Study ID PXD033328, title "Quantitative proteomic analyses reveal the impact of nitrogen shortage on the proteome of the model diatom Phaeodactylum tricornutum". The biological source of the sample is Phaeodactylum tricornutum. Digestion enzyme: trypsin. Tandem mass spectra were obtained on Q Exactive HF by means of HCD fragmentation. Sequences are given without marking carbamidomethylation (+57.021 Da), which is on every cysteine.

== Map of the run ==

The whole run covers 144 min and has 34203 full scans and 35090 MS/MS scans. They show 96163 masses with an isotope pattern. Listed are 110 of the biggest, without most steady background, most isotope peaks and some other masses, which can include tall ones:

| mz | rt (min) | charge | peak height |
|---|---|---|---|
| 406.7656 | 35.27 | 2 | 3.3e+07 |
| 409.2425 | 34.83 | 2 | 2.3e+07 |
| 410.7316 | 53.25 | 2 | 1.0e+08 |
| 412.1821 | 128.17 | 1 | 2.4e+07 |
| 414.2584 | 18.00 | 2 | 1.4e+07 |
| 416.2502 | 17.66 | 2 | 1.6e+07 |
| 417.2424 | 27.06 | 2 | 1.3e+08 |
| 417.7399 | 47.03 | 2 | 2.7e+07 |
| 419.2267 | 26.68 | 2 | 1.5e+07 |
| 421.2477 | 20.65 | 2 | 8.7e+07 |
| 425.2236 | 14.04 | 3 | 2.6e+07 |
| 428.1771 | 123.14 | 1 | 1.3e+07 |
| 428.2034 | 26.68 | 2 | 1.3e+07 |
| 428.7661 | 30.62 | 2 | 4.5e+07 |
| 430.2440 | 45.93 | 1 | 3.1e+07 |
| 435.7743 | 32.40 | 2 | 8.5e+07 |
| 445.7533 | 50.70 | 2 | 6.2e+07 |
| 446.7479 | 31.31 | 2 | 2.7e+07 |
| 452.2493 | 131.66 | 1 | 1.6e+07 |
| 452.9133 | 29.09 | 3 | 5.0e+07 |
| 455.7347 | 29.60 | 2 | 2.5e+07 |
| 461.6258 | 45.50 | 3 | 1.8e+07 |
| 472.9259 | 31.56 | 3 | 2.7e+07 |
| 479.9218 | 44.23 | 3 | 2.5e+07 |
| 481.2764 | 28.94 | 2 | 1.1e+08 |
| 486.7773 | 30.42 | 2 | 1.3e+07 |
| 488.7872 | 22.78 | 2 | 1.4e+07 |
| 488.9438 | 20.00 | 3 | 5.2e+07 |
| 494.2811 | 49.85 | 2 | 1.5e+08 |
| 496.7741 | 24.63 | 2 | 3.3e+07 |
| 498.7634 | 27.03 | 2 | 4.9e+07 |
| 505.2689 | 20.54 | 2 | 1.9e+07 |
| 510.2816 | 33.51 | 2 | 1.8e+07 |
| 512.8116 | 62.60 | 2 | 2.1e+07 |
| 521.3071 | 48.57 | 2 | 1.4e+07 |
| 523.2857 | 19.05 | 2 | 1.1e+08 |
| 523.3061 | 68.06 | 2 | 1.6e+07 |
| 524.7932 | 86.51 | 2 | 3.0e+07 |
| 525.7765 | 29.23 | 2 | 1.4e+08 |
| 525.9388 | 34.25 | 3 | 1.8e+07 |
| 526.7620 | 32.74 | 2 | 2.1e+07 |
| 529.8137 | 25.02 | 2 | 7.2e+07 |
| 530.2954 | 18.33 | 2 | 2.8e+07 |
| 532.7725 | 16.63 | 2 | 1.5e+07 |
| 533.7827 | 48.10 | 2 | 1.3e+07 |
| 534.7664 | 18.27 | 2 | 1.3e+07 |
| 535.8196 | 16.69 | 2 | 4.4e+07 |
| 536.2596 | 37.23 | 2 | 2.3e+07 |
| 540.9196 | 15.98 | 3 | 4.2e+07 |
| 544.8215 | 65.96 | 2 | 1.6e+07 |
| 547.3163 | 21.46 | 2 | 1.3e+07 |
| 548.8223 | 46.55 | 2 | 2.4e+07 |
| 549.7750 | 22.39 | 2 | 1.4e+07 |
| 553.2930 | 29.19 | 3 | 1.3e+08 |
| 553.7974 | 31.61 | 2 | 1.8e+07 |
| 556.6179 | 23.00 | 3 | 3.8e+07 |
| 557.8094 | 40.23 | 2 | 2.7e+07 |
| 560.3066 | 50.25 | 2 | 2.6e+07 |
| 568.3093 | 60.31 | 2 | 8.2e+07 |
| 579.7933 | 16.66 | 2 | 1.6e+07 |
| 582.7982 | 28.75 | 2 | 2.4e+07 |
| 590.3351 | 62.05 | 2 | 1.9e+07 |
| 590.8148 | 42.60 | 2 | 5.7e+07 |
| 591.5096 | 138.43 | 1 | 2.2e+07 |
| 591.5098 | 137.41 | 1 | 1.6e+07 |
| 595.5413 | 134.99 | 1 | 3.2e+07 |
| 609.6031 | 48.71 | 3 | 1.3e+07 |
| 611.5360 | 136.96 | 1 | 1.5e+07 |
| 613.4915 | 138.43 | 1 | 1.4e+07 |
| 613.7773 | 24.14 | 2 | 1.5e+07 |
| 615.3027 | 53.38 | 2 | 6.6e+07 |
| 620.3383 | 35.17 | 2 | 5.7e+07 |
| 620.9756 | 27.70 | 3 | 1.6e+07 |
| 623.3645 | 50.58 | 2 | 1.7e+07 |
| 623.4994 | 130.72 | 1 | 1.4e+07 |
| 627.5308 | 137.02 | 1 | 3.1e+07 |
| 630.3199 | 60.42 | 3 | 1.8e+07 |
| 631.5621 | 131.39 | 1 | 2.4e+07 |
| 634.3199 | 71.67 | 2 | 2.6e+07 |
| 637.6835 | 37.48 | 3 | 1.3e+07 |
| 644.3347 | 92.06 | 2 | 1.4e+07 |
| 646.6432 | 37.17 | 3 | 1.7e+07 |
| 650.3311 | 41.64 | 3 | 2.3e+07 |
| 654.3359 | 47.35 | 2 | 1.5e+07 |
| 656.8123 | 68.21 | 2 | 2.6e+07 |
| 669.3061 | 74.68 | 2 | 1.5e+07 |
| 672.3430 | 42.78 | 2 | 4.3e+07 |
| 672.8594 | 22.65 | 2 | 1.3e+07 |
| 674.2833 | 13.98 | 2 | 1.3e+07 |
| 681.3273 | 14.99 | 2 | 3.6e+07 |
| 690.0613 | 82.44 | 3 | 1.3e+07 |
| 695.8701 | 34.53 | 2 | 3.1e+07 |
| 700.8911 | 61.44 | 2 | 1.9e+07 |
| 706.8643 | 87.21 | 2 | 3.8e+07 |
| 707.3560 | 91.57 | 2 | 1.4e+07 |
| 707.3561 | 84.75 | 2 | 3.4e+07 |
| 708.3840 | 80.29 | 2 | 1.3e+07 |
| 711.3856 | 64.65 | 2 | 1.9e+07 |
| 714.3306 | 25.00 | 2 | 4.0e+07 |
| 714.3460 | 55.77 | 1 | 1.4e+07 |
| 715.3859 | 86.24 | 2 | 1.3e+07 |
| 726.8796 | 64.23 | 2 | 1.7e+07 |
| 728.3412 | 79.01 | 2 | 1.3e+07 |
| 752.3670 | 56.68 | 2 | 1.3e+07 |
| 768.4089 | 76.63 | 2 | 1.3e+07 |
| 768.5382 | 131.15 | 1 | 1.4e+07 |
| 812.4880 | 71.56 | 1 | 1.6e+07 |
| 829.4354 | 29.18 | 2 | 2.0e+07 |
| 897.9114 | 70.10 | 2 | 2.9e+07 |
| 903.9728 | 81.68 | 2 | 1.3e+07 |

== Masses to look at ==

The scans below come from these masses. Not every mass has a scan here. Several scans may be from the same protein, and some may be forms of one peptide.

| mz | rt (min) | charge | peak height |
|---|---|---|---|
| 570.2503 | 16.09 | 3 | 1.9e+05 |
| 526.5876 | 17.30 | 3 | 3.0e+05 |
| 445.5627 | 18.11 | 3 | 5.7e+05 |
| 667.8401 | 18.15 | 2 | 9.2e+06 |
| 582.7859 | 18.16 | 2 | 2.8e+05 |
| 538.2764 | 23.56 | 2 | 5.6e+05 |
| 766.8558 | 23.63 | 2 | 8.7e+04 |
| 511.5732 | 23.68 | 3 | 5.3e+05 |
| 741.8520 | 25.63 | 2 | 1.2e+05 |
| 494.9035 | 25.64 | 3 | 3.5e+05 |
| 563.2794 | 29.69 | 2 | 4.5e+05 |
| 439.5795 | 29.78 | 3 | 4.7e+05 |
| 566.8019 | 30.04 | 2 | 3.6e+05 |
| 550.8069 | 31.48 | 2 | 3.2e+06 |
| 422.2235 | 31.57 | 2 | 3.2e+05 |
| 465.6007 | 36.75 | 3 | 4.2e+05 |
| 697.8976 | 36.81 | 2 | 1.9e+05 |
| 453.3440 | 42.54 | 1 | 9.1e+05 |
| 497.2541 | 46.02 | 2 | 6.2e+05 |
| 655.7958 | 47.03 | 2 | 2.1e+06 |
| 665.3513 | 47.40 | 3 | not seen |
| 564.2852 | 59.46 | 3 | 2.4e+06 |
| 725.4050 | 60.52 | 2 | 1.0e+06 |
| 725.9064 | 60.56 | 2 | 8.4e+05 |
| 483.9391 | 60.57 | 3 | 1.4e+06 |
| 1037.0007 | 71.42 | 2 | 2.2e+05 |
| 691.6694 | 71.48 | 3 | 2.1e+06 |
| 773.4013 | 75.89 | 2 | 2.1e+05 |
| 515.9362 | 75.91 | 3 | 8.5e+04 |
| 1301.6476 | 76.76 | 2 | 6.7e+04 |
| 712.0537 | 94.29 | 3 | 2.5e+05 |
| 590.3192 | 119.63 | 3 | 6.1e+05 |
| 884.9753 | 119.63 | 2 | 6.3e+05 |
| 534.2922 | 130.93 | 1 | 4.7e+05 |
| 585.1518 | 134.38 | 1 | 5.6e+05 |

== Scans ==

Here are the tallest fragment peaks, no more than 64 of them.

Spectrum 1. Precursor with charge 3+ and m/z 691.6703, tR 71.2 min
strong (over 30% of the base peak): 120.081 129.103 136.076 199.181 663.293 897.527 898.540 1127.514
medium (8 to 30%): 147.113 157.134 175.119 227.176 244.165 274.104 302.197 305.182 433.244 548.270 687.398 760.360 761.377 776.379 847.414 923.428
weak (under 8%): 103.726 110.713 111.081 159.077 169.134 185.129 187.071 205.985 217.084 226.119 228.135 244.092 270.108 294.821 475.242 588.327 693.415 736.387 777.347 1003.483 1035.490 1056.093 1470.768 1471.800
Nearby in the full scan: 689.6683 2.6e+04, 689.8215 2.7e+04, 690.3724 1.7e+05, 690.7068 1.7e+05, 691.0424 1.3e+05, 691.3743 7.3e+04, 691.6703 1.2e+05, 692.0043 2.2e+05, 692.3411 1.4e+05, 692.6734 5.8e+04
Likeliest peptide: KPGDFGTGYFGVALDDQSAK
Conf.: very high
Protein: Protein fucoxanthin chlorophyll a/c protein (Lhcf17, B7GC99)
Peak assignments:
m/z 120.081: imm F
m/z 129.103: y_1-H2O
m/z 136.076: imm Y
m/z 147.113: y_1
m/z 157.134: internal AL-CO
m/z 159.077: internal GT
m/z 185.129: internal AL
m/z 228.135: internal GVA
m/z 244.092: internal DQ
m/z 270.108: internal PGD
m/z 305.182: y_3
m/z 433.244: y_4
m/z 548.270: y_5
m/z 663.293: y_6
m/z 760.360: b_8
m/z 776.379: y_7
m/z 847.414: y_8
m/z 923.428: b_9
m/z 1127.514: b_11

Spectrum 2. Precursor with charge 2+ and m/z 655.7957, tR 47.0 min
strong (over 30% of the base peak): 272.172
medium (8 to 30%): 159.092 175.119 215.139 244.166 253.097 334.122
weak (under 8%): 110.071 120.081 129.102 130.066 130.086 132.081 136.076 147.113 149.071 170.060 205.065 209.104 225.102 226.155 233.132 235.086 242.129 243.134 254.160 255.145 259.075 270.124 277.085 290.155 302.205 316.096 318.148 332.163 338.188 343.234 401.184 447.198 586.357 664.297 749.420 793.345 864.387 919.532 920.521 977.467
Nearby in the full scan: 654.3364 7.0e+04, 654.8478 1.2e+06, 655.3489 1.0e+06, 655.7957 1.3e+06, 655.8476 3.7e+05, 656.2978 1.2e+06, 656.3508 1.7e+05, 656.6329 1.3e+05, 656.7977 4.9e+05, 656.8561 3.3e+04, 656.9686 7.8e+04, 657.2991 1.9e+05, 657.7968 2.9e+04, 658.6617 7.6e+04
Likeliest peptide: WM[+15.9949]IAEGYGDPR
Conf.: very high
Protein: Aconitate hydratase B (PHATRDRAFT_26290, B7FUR4)
Peak assignments:
m/z 136.076: imm Y
m/z 159.092: imm W
m/z 175.119: y_1
m/z 254.160: y_2-H2O
m/z 255.145: y_2-NH3
m/z 270.124: b_2-CH4SO
m/z 272.172: y_2
m/z 332.163: internal M[+15.9949]IA
m/z 334.122: b_2
m/z 664.297: y_6
m/z 793.345: y_7
m/z 864.387: y_8
m/z 977.467: y_9

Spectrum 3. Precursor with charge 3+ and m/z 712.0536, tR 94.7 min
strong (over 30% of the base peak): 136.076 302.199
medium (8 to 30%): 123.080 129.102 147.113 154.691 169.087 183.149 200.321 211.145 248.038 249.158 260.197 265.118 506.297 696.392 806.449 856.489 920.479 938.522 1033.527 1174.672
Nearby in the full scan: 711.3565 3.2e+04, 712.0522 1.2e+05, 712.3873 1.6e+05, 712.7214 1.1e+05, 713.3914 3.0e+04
Likeliest peptide: LDKEPIIEYLNSNVVM[+15.9949]LK
Conf.: high
Protein: Aconitate hydratase B (PHATRDRAFT_26290, B7FUR4)
Peak assignments:
m/z 129.102: y_1-H2O
m/z 136.076: imm Y
m/z 147.113: y_1
m/z 183.149: internal PI-CO
m/z 211.145: internal PI
m/z 260.197: y_2
m/z 506.297: y_4
m/z 696.392: b_6
m/z 806.449: y_7
m/z 856.489: y_8-CH4SO
m/z 920.479: y_8
m/z 938.522: b_8

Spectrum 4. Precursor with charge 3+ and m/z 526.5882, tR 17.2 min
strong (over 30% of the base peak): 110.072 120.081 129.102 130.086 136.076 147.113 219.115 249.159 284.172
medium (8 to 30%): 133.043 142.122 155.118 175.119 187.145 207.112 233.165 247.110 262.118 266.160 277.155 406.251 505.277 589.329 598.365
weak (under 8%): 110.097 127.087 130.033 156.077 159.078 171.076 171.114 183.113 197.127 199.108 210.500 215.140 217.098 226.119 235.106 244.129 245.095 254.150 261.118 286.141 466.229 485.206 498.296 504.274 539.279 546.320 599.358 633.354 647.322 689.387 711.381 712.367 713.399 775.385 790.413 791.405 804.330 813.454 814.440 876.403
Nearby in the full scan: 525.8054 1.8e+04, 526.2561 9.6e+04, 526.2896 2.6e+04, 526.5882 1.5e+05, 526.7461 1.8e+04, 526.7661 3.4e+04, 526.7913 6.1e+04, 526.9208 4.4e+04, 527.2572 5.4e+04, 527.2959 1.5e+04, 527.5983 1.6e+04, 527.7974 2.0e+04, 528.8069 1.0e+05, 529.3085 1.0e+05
Likeliest peptide: M[+15.9949]VLGDACTSQTIHK at M+1
Conf.: high
Protein: Cytosolic Fe-S cluster assembly factor NUBP1 homolog (PTTT1_LOCUS53760, A0A8J9X8T3)
Peak assignments:
m/z 110.072: imm H
m/z 129.102: y_1-H2O
m/z 130.086: y_1-NH3
m/z 133.043: imm C(cam)
m/z 147.113: y_1
m/z 183.113: b_2-CH4SO
m/z 219.115: a_2
m/z 247.110: b_2
m/z 266.160: y_2-H2O
m/z 284.172: y_2
m/z 286.141: internal LGD
m/z 498.296: y_4
m/z 539.279: b_6-CH4SO
m/z 713.399: y_6
m/z 814.440: y_7

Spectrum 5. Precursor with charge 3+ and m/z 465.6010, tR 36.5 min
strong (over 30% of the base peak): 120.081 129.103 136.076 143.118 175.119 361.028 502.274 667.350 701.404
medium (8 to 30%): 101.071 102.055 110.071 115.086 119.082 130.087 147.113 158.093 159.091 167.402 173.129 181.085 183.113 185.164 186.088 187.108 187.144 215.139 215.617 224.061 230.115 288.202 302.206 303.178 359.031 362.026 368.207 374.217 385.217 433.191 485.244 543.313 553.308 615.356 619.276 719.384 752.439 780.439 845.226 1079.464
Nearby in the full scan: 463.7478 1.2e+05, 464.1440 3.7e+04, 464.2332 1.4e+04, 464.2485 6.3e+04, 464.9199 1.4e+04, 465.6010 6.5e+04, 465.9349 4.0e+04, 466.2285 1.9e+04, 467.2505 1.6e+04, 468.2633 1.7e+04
Likeliest peptide: DRLPANLIQAQR
Conf.: very high
Protein: 6-phosphogluconate dehydrogenase, decarboxylating (6PGDH, B7FXB5)
Peak assignments:
m/z 101.071: imm Q
m/z 158.093: y_1-NH3
m/z 175.119: y_1
m/z 303.178: y_2
m/z 374.217: y_3
m/z 385.217: b_3
m/z 485.244: y_4-NH3
m/z 502.274: y_4
m/z 553.308: b_5
m/z 615.356: y_5
m/z 667.350: b_6
m/z 752.439: a_7
m/z 780.439: b_7

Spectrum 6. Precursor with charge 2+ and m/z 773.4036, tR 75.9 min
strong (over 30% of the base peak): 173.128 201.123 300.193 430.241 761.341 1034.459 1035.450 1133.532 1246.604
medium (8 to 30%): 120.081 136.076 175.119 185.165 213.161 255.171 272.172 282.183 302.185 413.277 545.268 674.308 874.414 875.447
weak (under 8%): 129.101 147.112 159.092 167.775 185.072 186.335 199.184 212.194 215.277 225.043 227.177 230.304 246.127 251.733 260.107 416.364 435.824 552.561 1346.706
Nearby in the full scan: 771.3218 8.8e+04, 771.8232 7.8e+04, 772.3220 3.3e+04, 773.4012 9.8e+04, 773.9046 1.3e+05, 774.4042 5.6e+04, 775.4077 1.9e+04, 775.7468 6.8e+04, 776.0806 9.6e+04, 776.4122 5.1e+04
Likeliest peptide: SLVLVCLSEDASPR
Conf.: very high
Protein: Mitochondrial glycoprotein (PTTT1_LOCUS15281, A0A8J9S440)
Peak assignments:
m/z 173.128: a_2
m/z 175.119: y_1
m/z 185.165: internal LV-CO
m/z 201.123: b_2
m/z 213.161: internal LV
m/z 260.107: internal VC
m/z 272.172: y_2
m/z 282.183: b_3-H2O
m/z 300.193: b_3
m/z 413.277: b_4
m/z 430.241: y_4
m/z 545.268: y_5
m/z 674.308: y_6
m/z 761.341: y_7
m/z 1034.459: y_9
m/z 1133.532: y_10
m/z 1246.604: y_11

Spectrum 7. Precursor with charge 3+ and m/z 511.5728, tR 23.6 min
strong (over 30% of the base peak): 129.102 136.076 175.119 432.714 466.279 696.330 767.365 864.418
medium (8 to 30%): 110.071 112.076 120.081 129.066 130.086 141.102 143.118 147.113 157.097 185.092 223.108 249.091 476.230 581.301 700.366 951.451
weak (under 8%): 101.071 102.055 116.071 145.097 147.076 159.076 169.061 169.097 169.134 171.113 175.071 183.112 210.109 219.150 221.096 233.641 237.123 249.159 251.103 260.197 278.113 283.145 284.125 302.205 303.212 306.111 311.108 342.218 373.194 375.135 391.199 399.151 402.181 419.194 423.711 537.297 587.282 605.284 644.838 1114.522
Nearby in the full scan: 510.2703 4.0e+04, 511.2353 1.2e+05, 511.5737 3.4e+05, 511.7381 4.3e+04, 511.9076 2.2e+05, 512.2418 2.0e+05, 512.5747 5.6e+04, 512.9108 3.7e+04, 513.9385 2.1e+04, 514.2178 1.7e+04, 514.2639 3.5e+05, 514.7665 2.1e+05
Likeliest peptide: M[+15.9949]TGLYSPADDYKR
Conf.: very high
Protein: Uncharacterized protein (PHATRDRAFT_48179, B7G689)
Peak assignments:
m/z 136.076: imm Y
m/z 141.102: internal PA-CO
m/z 143.118: internal GL-CO
m/z 159.076: internal TG
m/z 169.097: internal PA
m/z 171.113: internal GL
m/z 175.119: y_1
m/z 185.092: b_2-CH4SO
m/z 221.096: a_2
m/z 223.108: internal YS-CO
m/z 233.641: y_3 2+
m/z 249.091: b_2
m/z 251.103: internal YS
m/z 278.113: a_3
m/z 284.125: internal PAD
m/z 303.212: y_2
m/z 306.111: b_3
m/z 391.199: a_4
m/z 399.151: internal PADD
m/z 419.194: b_4
m/z 423.711: y_7-H2O 2+
m/z 432.714: y_7 2+
m/z 466.279: y_3
m/z 476.230: y_8 2+
m/z 581.301: y_4
m/z 696.330: y_5
m/z 767.365: y_6
m/z 864.418: y_7
m/z 951.451: y_8
m/z 1114.522: y_9

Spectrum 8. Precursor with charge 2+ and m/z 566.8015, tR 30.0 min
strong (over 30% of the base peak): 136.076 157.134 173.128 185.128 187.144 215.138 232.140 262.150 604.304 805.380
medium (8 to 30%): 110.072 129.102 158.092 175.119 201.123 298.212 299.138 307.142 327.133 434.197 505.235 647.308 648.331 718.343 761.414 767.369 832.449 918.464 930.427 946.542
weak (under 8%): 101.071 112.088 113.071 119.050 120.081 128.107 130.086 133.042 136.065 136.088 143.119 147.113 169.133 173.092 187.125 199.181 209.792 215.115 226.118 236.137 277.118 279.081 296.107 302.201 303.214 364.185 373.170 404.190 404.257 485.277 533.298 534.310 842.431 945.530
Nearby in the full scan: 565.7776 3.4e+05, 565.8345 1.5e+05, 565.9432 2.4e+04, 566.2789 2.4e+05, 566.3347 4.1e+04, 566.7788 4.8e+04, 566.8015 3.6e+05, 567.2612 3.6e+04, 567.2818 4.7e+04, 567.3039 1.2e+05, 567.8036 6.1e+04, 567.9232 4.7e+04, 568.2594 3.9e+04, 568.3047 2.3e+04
Likeliest peptide: TLLSANVGDSR
Conf.: very high
Protein: PPM-type phosphatase domain-containing protein (PTTT1_LOCUS21755, A0A8J9X6H0)
Peak assignments:
m/z 112.088: imm R-NH3
m/z 158.092: y_1-NH3
m/z 175.119: y_1
m/z 187.144: a_2
m/z 215.138: b_2
m/z 262.150: y_2
m/z 434.197: y_4
m/z 647.308: y_6
m/z 718.343: y_7
m/z 805.380: y_8
m/z 918.464: y_9
Another precursor seems to contribute: SIYYVTGDGR/2 at m/z 565.78, with b_2 201.123, y_2 232.140, b_3 364.185, y_4 404.190, y_5 505.235, y_6 604.304, y_7 767.369, y_8 930.427

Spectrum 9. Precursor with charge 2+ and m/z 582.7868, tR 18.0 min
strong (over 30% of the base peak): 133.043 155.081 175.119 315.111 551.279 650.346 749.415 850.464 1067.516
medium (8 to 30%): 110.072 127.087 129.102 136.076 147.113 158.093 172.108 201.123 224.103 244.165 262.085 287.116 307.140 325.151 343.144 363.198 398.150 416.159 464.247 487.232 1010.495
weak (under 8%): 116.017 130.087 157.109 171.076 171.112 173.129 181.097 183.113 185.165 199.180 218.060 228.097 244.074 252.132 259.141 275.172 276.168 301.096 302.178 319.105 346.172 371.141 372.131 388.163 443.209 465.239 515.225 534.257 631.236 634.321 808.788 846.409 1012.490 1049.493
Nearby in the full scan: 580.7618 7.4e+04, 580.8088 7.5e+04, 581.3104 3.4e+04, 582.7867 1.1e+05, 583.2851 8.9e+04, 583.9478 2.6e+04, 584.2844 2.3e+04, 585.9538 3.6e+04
Likeliest peptide: PGCTVVSTSTR
Conf.: very high
Protein: Aconitate hydratase B (PHATRDRAFT_26290, B7FUR4)
Peak assignments:
m/z 127.087: a_2
m/z 133.043: imm C(cam)
m/z 155.081: b_2
m/z 157.109: y_1-H2O
m/z 158.093: y_1-NH3
m/z 173.129: internal TV-CO
m/z 175.119: y_1
m/z 183.113: internal TV-H2O
m/z 201.123: internal TV
m/z 218.060: internal GC
m/z 244.074: internal CT-H2O
m/z 259.141: y_2-NH3
m/z 262.085: internal CT
m/z 276.168: y_2
m/z 287.116: a_3
m/z 301.096: internal GCT-H2O
m/z 315.111: b_3
m/z 319.105: internal GCT
m/z 346.172: y_3-NH3
m/z 363.198: y_3
m/z 388.163: a_4
m/z 398.150: b_4-H2O
m/z 416.159: b_4
m/z 464.247: y_4
m/z 487.232: a_5
m/z 515.225: b_5
m/z 534.257: y_10 2+
m/z 551.279: y_5
m/z 650.346: y_6
m/z 749.415: y_7
m/z 850.464: y_8
m/z 1010.495: y_9
m/z 1067.516: y_10

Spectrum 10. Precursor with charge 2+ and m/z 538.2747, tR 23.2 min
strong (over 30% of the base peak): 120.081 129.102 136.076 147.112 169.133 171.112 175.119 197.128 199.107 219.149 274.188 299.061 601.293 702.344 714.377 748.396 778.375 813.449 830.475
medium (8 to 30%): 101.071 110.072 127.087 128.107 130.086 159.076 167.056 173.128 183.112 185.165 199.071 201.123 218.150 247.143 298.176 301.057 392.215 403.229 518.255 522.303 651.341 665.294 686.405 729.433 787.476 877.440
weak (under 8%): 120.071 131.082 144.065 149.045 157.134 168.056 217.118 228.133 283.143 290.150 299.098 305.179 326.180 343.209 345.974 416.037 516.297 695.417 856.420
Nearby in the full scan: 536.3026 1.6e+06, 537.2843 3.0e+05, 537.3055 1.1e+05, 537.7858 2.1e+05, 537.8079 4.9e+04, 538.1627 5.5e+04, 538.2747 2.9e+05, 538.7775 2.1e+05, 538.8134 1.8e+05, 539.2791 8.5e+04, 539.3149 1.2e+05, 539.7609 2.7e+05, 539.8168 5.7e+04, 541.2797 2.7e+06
Likeliest peptide: TPVIM[+15.9949]DEVR
Conf.: very high
Protein: Aconitate hydratase B (PHATRDRAFT_26290, B7FUR4)
Peak assignments:
m/z 171.112: a_2
m/z 175.119: y_1
m/z 199.107: b_2
m/z 274.188: y_2
m/z 298.176: b_3
m/z 403.229: y_3
m/z 518.255: y_4
m/z 601.293: y_5-CH4SO
m/z 665.294: y_5
m/z 714.377: y_6-CH4SO
m/z 778.375: y_6
m/z 813.449: y_7-CH4SO
m/z 877.440: y_7

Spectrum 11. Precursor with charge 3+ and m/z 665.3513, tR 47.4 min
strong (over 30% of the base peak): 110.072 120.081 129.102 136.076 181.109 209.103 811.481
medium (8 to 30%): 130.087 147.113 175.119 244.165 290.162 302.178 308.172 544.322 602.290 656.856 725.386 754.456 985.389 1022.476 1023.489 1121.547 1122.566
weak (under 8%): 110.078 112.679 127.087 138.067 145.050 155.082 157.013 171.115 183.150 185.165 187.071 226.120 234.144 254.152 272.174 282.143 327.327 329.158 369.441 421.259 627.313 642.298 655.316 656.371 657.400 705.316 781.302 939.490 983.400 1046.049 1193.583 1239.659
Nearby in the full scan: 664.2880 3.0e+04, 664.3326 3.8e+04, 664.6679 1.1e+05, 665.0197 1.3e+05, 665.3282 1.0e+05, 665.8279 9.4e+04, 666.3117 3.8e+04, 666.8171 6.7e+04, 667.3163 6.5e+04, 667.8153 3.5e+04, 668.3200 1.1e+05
Likeliest peptide: EGINPDKEGEIGPIQQIR at M+1
Conf.: high
Protein: Aconitate hydratase B (PHATRDRAFT_26290, B7FUR4)
Peak assignments:
m/z 175.119: y_1
m/z 187.071: b_2
m/z 282.143: b_3-H2O
m/z 544.322: y_4
m/z 657.400: y_5
m/z 754.456: y_6
m/z 811.481: y_7
m/z 1239.659: y_11

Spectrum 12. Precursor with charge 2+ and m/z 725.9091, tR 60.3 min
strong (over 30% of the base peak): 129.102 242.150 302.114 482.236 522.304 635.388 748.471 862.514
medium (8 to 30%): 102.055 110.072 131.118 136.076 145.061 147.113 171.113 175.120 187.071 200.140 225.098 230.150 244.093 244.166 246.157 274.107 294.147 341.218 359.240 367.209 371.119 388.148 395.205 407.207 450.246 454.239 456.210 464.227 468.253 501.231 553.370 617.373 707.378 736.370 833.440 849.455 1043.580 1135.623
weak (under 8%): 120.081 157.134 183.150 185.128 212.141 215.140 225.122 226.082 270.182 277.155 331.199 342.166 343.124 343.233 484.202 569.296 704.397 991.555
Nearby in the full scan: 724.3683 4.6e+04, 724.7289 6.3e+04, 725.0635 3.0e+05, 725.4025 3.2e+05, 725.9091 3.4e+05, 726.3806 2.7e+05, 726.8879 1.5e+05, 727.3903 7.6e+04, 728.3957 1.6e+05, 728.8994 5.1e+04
Likeliest peptide: KAYDLIEPIIM[+15.9949]K at M+1
Conf.: moderate
Protein: 6-phosphogluconate dehydrogenase, decarboxylating (6PGDH, B7FXB5), if the peptide is right
Peak assignments:
m/z 102.055: imm E
m/z 129.102: y_1-H2O
m/z 136.076: imm Y
m/z 147.113: y_1
m/z 200.140: b_2
m/z 230.150: y_2-CH4SO
m/z 294.147: y_2
m/z 343.233: y_3-CH4SO
m/z 553.370: y_5-CH4SO
m/z 617.373: y_5
m/z 704.397: b_6
m/z 833.440: b_7
m/z 1043.580: b_9

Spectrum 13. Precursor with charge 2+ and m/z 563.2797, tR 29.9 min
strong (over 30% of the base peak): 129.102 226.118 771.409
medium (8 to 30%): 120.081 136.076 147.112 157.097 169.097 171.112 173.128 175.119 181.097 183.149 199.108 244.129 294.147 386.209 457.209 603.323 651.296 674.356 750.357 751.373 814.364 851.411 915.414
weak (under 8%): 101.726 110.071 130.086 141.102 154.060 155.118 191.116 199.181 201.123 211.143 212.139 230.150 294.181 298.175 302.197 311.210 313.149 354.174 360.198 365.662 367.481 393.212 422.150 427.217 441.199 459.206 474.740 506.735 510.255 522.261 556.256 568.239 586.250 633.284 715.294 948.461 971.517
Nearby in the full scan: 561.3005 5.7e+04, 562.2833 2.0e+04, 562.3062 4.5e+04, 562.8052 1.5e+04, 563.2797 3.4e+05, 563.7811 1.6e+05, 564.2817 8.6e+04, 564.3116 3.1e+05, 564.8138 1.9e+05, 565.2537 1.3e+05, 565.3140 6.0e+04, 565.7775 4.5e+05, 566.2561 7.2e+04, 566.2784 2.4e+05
Likeliest peptide: LPTVEEYM[+15.9949]K
Conf.: very high
Protein: Aconitate hydratase B (PHATRDRAFT_26290, B7FUR4)
Peak assignments:
m/z 129.102: y_1-H2O
m/z 130.086: y_1-NH3
m/z 136.076: imm Y
m/z 147.112: y_1
m/z 183.149: a_2
m/z 211.143: b_2
m/z 230.150: y_2-CH4SO
m/z 294.147: y_2
m/z 294.181: b_3-H2O
m/z 393.212: y_3-CH4SO
m/z 457.209: y_3
m/z 506.735: y_8 2+
m/z 568.239: y_4-H2O
m/z 586.250: y_4
m/z 651.296: y_5-CH4SO
m/z 715.294: y_5
m/z 814.364: y_6
m/z 851.411: y_7-CH4SO
m/z 915.414: y_7
m/z 948.461: y_8-CH4SO

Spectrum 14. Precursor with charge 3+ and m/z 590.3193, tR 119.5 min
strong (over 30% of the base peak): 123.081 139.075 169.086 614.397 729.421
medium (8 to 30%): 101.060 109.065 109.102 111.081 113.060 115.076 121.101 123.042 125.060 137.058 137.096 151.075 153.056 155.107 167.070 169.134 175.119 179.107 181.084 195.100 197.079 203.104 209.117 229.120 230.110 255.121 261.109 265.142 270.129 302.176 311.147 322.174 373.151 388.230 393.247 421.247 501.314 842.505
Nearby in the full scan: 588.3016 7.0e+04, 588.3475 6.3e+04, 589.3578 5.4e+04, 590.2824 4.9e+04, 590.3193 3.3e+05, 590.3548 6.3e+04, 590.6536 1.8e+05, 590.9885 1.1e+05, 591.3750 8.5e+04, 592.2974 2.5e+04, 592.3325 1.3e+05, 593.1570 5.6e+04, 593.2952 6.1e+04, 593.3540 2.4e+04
Likeliest peptide: TETPNAEALLDLLVNR
Conf.: high
Protein: Aconitate hydratase B (PHATRDRAFT_26290, B7FUR4)
Peak assignments:
m/z 175.119: y_1
m/z 203.104: a_2
m/z 388.230: y_3
m/z 501.314: y_4
m/z 614.397: y_5
m/z 729.421: y_6
m/z 842.505: y_7

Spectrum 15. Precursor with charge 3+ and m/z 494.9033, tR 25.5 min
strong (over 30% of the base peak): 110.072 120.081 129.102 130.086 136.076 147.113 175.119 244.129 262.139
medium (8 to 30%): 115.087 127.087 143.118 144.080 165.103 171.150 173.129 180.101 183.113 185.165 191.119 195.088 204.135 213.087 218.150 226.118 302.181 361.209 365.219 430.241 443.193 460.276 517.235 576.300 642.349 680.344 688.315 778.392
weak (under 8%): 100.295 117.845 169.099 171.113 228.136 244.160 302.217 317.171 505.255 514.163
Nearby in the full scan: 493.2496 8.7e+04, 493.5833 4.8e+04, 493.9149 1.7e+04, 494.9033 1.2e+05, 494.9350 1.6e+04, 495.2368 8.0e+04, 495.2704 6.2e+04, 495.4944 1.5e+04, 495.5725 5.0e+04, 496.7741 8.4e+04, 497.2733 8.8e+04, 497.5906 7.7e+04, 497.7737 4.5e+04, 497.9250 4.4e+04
Likeliest peptide: KDDLTDDGYVVDK
Conf.: very high
Protein: 6-phosphogluconate dehydrogenase, decarboxylating (6PGDH, B7FXB5)
Peak assignments:
m/z 129.102: y_1-H2O
m/z 130.086: y_1-NH3
m/z 136.076: imm Y
m/z 147.113: y_1
m/z 226.118: b_2-H2O
m/z 244.129: b_2
m/z 262.139: y_2
m/z 361.209: y_3
m/z 460.276: y_4
m/z 688.315: b_6

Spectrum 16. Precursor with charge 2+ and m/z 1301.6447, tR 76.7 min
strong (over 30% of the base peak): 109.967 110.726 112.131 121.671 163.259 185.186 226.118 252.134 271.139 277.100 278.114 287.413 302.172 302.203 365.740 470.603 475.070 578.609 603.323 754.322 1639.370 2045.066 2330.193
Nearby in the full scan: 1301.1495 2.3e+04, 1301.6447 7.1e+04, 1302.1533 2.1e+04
Likeliest peptide: not identified

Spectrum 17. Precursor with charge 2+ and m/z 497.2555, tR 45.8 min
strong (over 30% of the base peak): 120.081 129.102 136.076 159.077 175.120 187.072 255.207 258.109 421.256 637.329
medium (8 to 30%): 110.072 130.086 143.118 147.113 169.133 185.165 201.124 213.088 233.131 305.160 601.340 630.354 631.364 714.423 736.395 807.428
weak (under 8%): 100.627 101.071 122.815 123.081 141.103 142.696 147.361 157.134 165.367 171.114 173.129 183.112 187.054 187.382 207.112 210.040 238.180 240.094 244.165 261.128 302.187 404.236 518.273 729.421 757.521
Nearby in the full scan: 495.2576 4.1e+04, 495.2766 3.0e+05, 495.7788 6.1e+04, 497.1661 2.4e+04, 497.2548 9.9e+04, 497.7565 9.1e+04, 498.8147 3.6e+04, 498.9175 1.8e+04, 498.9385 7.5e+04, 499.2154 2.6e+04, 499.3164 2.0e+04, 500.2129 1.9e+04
Likeliest peptide: DAAVTDVFR
Conf.: very high
Protein: Aconitate hydratase B (PHATRDRAFT_26290, B7FUR4)
Peak assignments:
m/z 120.081: imm F
m/z 143.118: internal AV-CO
m/z 159.077: a_2
m/z 171.114: internal AV
m/z 173.129: internal VT-CO
m/z 175.120: y_1
m/z 183.112: internal VT-H2O
m/z 187.072: b_2
m/z 201.124: internal VT
m/z 240.094: b_3-H2O
m/z 258.109: b_3
m/z 305.160: y_2-NH3
m/z 404.236: y_3-NH3
m/z 421.256: y_3
m/z 518.273: y_4-H2O
m/z 637.329: y_5
m/z 736.395: y_6
m/z 807.428: y_7

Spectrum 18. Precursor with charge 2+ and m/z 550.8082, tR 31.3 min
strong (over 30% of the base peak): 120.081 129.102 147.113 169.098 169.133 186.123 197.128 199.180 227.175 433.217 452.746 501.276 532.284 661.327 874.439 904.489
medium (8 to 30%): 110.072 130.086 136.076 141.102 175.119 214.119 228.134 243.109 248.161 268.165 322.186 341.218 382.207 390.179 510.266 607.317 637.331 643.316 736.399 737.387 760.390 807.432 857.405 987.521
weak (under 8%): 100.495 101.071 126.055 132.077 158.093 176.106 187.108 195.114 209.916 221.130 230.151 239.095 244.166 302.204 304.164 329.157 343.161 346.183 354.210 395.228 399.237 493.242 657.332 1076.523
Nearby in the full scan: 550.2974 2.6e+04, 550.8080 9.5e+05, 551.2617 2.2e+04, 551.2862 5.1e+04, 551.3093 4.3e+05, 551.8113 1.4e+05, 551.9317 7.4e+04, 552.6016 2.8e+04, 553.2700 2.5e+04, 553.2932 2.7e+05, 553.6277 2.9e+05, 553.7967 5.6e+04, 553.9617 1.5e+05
Likeliest peptide: LLNVEVSNGR
Conf.: very high
Protein: Protein fucoxanthin chlorophyll a/c protein (Lhcf17, B7GC99)
Peak assignments:
m/z 158.093: y_1-NH3
m/z 175.119: y_1
m/z 199.180: a_2
m/z 227.175: b_2
m/z 329.157: y_3-NH3
m/z 341.218: b_3
m/z 343.161: internal NVE
m/z 346.183: y_3
m/z 433.217: y_4
m/z 532.284: y_5
m/z 643.316: y_6-H2O
m/z 661.327: y_6
m/z 760.390: y_7
m/z 857.405: y_8-NH3
m/z 874.439: y_8
m/z 987.521: y_9

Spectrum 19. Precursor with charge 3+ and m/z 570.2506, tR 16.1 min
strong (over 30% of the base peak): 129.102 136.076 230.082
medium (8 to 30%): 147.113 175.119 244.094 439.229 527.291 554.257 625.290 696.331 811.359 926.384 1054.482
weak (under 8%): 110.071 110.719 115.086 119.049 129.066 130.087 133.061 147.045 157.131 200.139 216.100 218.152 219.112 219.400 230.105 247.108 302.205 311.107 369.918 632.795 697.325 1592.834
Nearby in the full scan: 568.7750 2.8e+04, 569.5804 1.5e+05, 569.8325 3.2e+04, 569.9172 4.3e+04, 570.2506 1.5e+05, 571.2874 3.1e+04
Likeliest peptide: YM[+15.9949]DQVKDDAADTYR at M+2
Conf.: very high
Protein: Aconitate hydratase B (PHATRDRAFT_26290, B7FUR4)
Peak assignments:
m/z 136.076: imm Y
m/z 175.119: y_1
m/z 216.100: internal DQ-CO
m/z 244.094: internal DQ
m/z 247.108: b_2-CH4SO
m/z 311.107: b_2
m/z 439.229: y_3
m/z 554.257: y_4
m/z 625.290: y_5
m/z 632.795: y_11-NH3 2+
m/z 696.331: y_6
m/z 811.359: y_7
m/z 926.384: y_8
m/z 1054.482: y_9

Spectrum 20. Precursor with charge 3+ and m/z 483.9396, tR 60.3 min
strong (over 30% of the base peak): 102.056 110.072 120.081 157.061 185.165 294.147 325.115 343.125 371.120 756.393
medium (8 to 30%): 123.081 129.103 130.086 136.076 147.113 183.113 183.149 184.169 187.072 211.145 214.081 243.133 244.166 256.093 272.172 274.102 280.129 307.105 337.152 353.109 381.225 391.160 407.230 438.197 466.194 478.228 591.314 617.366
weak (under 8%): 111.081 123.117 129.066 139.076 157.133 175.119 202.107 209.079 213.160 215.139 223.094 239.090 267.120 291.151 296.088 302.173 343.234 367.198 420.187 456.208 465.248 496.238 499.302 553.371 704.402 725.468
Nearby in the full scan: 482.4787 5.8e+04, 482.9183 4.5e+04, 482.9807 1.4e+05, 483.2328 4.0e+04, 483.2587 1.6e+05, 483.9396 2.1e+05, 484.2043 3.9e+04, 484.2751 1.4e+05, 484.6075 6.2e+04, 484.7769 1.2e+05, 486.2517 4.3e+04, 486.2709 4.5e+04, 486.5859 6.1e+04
Likeliest peptide: KAYDLIEPIIM[+15.9949]K
Conf.: very high
Protein: 6-phosphogluconate dehydrogenase, decarboxylating (6PGDH, B7FXB5)
Peak assignments:
m/z 102.056: imm E
m/z 129.103: y_1-H2O
m/z 130.086: y_1-NH3
m/z 136.076: imm Y
m/z 147.113: y_1
m/z 183.113: b_2-NH3
m/z 294.147: y_2
m/z 343.234: y_3-CH4SO
m/z 407.230: y_3
m/z 478.228: b_4
m/z 553.371: y_5-CH4SO
m/z 591.314: b_5
m/z 617.366: y_5
m/z 704.402: b_6

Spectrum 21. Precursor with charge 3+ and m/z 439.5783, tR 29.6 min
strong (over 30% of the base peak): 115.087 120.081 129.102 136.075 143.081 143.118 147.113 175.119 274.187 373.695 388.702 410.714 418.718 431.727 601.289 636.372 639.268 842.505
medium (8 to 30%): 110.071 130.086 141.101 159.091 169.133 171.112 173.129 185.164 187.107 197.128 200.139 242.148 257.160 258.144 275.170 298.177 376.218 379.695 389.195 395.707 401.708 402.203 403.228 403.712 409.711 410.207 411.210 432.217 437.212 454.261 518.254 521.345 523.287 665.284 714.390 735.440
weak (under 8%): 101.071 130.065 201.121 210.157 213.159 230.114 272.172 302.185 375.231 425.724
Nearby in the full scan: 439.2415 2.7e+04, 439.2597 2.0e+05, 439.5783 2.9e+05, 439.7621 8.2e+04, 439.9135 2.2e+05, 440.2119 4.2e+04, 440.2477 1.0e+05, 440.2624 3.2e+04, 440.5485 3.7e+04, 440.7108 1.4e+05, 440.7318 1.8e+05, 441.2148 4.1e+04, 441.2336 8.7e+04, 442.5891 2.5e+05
Relative to scan 10, this peptide measures about 241.18 Da heavier. Recurring here: that scan's y_1, y_2, y_3, y_4 and y_5.
Likeliest peptide: LKTPVIM[+15.9949]DEVR
Conf.: moderate
Protein: Aconitate hydratase B (PHATRDRAFT_26290, B7FUR4), if the peptide is right
Peak assignments:
m/z 175.119: y_1
m/z 257.160: y_2-NH3
m/z 274.187: y_2
m/z 403.228: y_3
m/z 518.254: y_4
m/z 521.345: b_5-H2O
m/z 601.289: y_5-CH4SO
m/z 665.284: y_5

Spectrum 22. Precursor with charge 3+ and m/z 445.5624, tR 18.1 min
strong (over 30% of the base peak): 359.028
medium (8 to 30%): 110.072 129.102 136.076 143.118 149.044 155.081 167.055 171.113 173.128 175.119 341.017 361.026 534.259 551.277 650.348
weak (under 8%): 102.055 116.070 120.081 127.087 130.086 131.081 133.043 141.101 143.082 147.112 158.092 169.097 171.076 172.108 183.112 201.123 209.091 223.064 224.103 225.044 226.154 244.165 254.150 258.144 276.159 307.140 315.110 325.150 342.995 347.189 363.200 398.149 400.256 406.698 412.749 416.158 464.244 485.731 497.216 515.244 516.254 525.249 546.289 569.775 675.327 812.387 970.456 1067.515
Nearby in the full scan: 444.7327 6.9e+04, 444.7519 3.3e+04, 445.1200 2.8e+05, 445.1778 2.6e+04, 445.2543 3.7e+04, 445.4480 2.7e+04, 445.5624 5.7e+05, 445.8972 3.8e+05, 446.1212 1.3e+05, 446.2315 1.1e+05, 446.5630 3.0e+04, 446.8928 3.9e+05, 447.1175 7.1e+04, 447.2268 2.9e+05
Against scan 9, this peptide measures about 170.11 Da heavier. The peaks in common include scan 9's y_1, y_3, y_4, y_5, y_6, y_10 and y_10 2+.
Likeliest peptide: VAPGCTVVSTSTR
Conf.: very high
Protein: Aconitate hydratase B (PHATRDRAFT_26290, B7FUR4)
Peak assignments:
m/z 133.043: imm C(cam)
m/z 143.118: a_2
m/z 158.092: y_1-NH3
m/z 171.113: b_2
m/z 175.119: y_1
m/z 315.110: internal PGC
m/z 363.200: y_3
m/z 416.158: internal PGCT
m/z 464.244: y_4
m/z 525.249: y_10-H2O 2+
m/z 534.259: y_10 2+
m/z 551.277: y_5
m/z 650.348: y_6
m/z 1067.515: y_10

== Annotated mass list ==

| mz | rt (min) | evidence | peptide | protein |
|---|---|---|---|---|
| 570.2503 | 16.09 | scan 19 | YM[+15.9949]DQVKDDAADTYR at M+2 | Aconitate hydratase B (B7FUR4) |
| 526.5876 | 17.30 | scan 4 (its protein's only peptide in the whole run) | M[+15.9949]VLGDACTSQTIHK at M+1 | Cytosolic Fe-S cluster assembly factor NUBP1 homolog (A0A8J9X8T3) (rests on one peptide) |
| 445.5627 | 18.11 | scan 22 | VAPGCTVVSTSTR | Aconitate hydratase B (B7FUR4) |
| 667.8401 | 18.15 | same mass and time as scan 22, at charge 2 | VAPGCTVVSTSTR | Aconitate hydratase B (B7FUR4) |
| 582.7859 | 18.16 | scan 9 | PGCTVVSTSTR | Aconitate hydratase B (B7FUR4) |
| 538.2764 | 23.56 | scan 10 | TPVIM[+15.9949]DEVR | Aconitate hydratase B (B7FUR4) |
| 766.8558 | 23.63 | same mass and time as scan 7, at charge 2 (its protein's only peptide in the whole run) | M[+15.9949]TGLYSPADDYKR | Uncharacterized protein (B7G689) (rests on one peptide) |
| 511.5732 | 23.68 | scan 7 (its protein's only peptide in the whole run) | M[+15.9949]TGLYSPADDYKR | Uncharacterized protein (B7G689) (rests on one peptide) |
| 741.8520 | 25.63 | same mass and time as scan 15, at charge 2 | KDDLTDDGYVVDK | 6PGDH |
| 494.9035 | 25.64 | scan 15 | KDDLTDDGYVVDK | 6PGDH |
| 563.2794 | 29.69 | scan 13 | LPTVEEYM[+15.9949]K | Aconitate hydratase B (B7FUR4) |
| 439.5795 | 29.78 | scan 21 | LKTPVIM[+15.9949]DEVR (uncertain) | Aconitate hydratase B (B7FUR4), if the peptide is right |
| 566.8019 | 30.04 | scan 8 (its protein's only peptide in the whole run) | TLLSANVGDSR | PPM-type phosphatase domain-containing protein (A0A8J9X6H0) (rests on one peptide) |
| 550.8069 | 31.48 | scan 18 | LLNVEVSNGR | Lhcf17 |
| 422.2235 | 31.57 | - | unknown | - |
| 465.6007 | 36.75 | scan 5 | DRLPANLIQAQR | 6PGDH |
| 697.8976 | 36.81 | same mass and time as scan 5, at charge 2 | DRLPANLIQAQR | 6PGDH |
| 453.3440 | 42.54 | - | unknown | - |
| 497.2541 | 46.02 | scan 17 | DAAVTDVFR | Aconitate hydratase B (B7FUR4) |
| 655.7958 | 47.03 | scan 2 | WM[+15.9949]IAEGYGDPR | Aconitate hydratase B (B7FUR4) |
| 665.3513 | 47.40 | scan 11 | EGINPDKEGEIGPIQQIR at M+1 | Aconitate hydratase B (B7FUR4) |
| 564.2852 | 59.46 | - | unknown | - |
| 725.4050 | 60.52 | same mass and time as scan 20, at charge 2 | KAYDLIEPIIM[+15.9949]K | 6PGDH |
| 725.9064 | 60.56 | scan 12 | KAYDLIEPIIM[+15.9949]K at M+1 (uncertain) | 6PGDH, if the peptide is right |
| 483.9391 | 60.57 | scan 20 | KAYDLIEPIIM[+15.9949]K | 6PGDH |
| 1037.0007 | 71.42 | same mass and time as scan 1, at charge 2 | KPGDFGTGYFGVALDDQSAK | Lhcf17 |
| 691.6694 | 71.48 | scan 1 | KPGDFGTGYFGVALDDQSAK | Lhcf17 |
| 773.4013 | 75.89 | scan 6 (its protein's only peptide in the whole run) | SLVLVCLSEDASPR | Mitochondrial glycoprotein (A0A8J9S440) (rests on one peptide) |
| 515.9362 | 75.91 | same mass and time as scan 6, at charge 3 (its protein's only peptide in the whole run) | SLVLVCLSEDASPR | Mitochondrial glycoprotein (A0A8J9S440) (rests on one peptide) |
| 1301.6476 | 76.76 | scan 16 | unknown | - |
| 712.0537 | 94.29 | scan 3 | LDKEPIIEYLNSNVVM[+15.9949]LK | Aconitate hydratase B (B7FUR4) |
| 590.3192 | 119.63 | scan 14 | TETPNAEALLDLLVNR | Aconitate hydratase B (B7FUR4) |
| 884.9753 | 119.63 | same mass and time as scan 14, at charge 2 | TETPNAEALLDLLVNR | Aconitate hydratase B (B7FUR4) |
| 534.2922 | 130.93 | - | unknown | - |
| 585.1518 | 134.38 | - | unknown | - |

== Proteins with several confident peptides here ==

- Scans 1 and 18: 2 peptides of Protein fucoxanthin chlorophyll a/c protein (Lhcf17, B7GC99). These scans cover residues 147-166 and 170-179 of its 206 residues.
- Scans 2, 3, 9, 10, 11, 13, 14, 17, 19 and 22: 10 peptides of Aconitate hydratase B (PHATRDRAFT_26290, B7FUR4). These scans cover residues 141-156, 313-330, 438-446, 470-478, 724-752, 892-904 and 933-955 of its 989 residues. Scan 21 may belong here too.
- Scans 5, 15 and 20: 3 peptides of 6-phosphogluconate dehydrogenase, decarboxylating (6PGDH, B7FXB5). These scans cover residues 178-189, 274-286 and 469-480 of its 519 residues. Scan 12 may belong here too.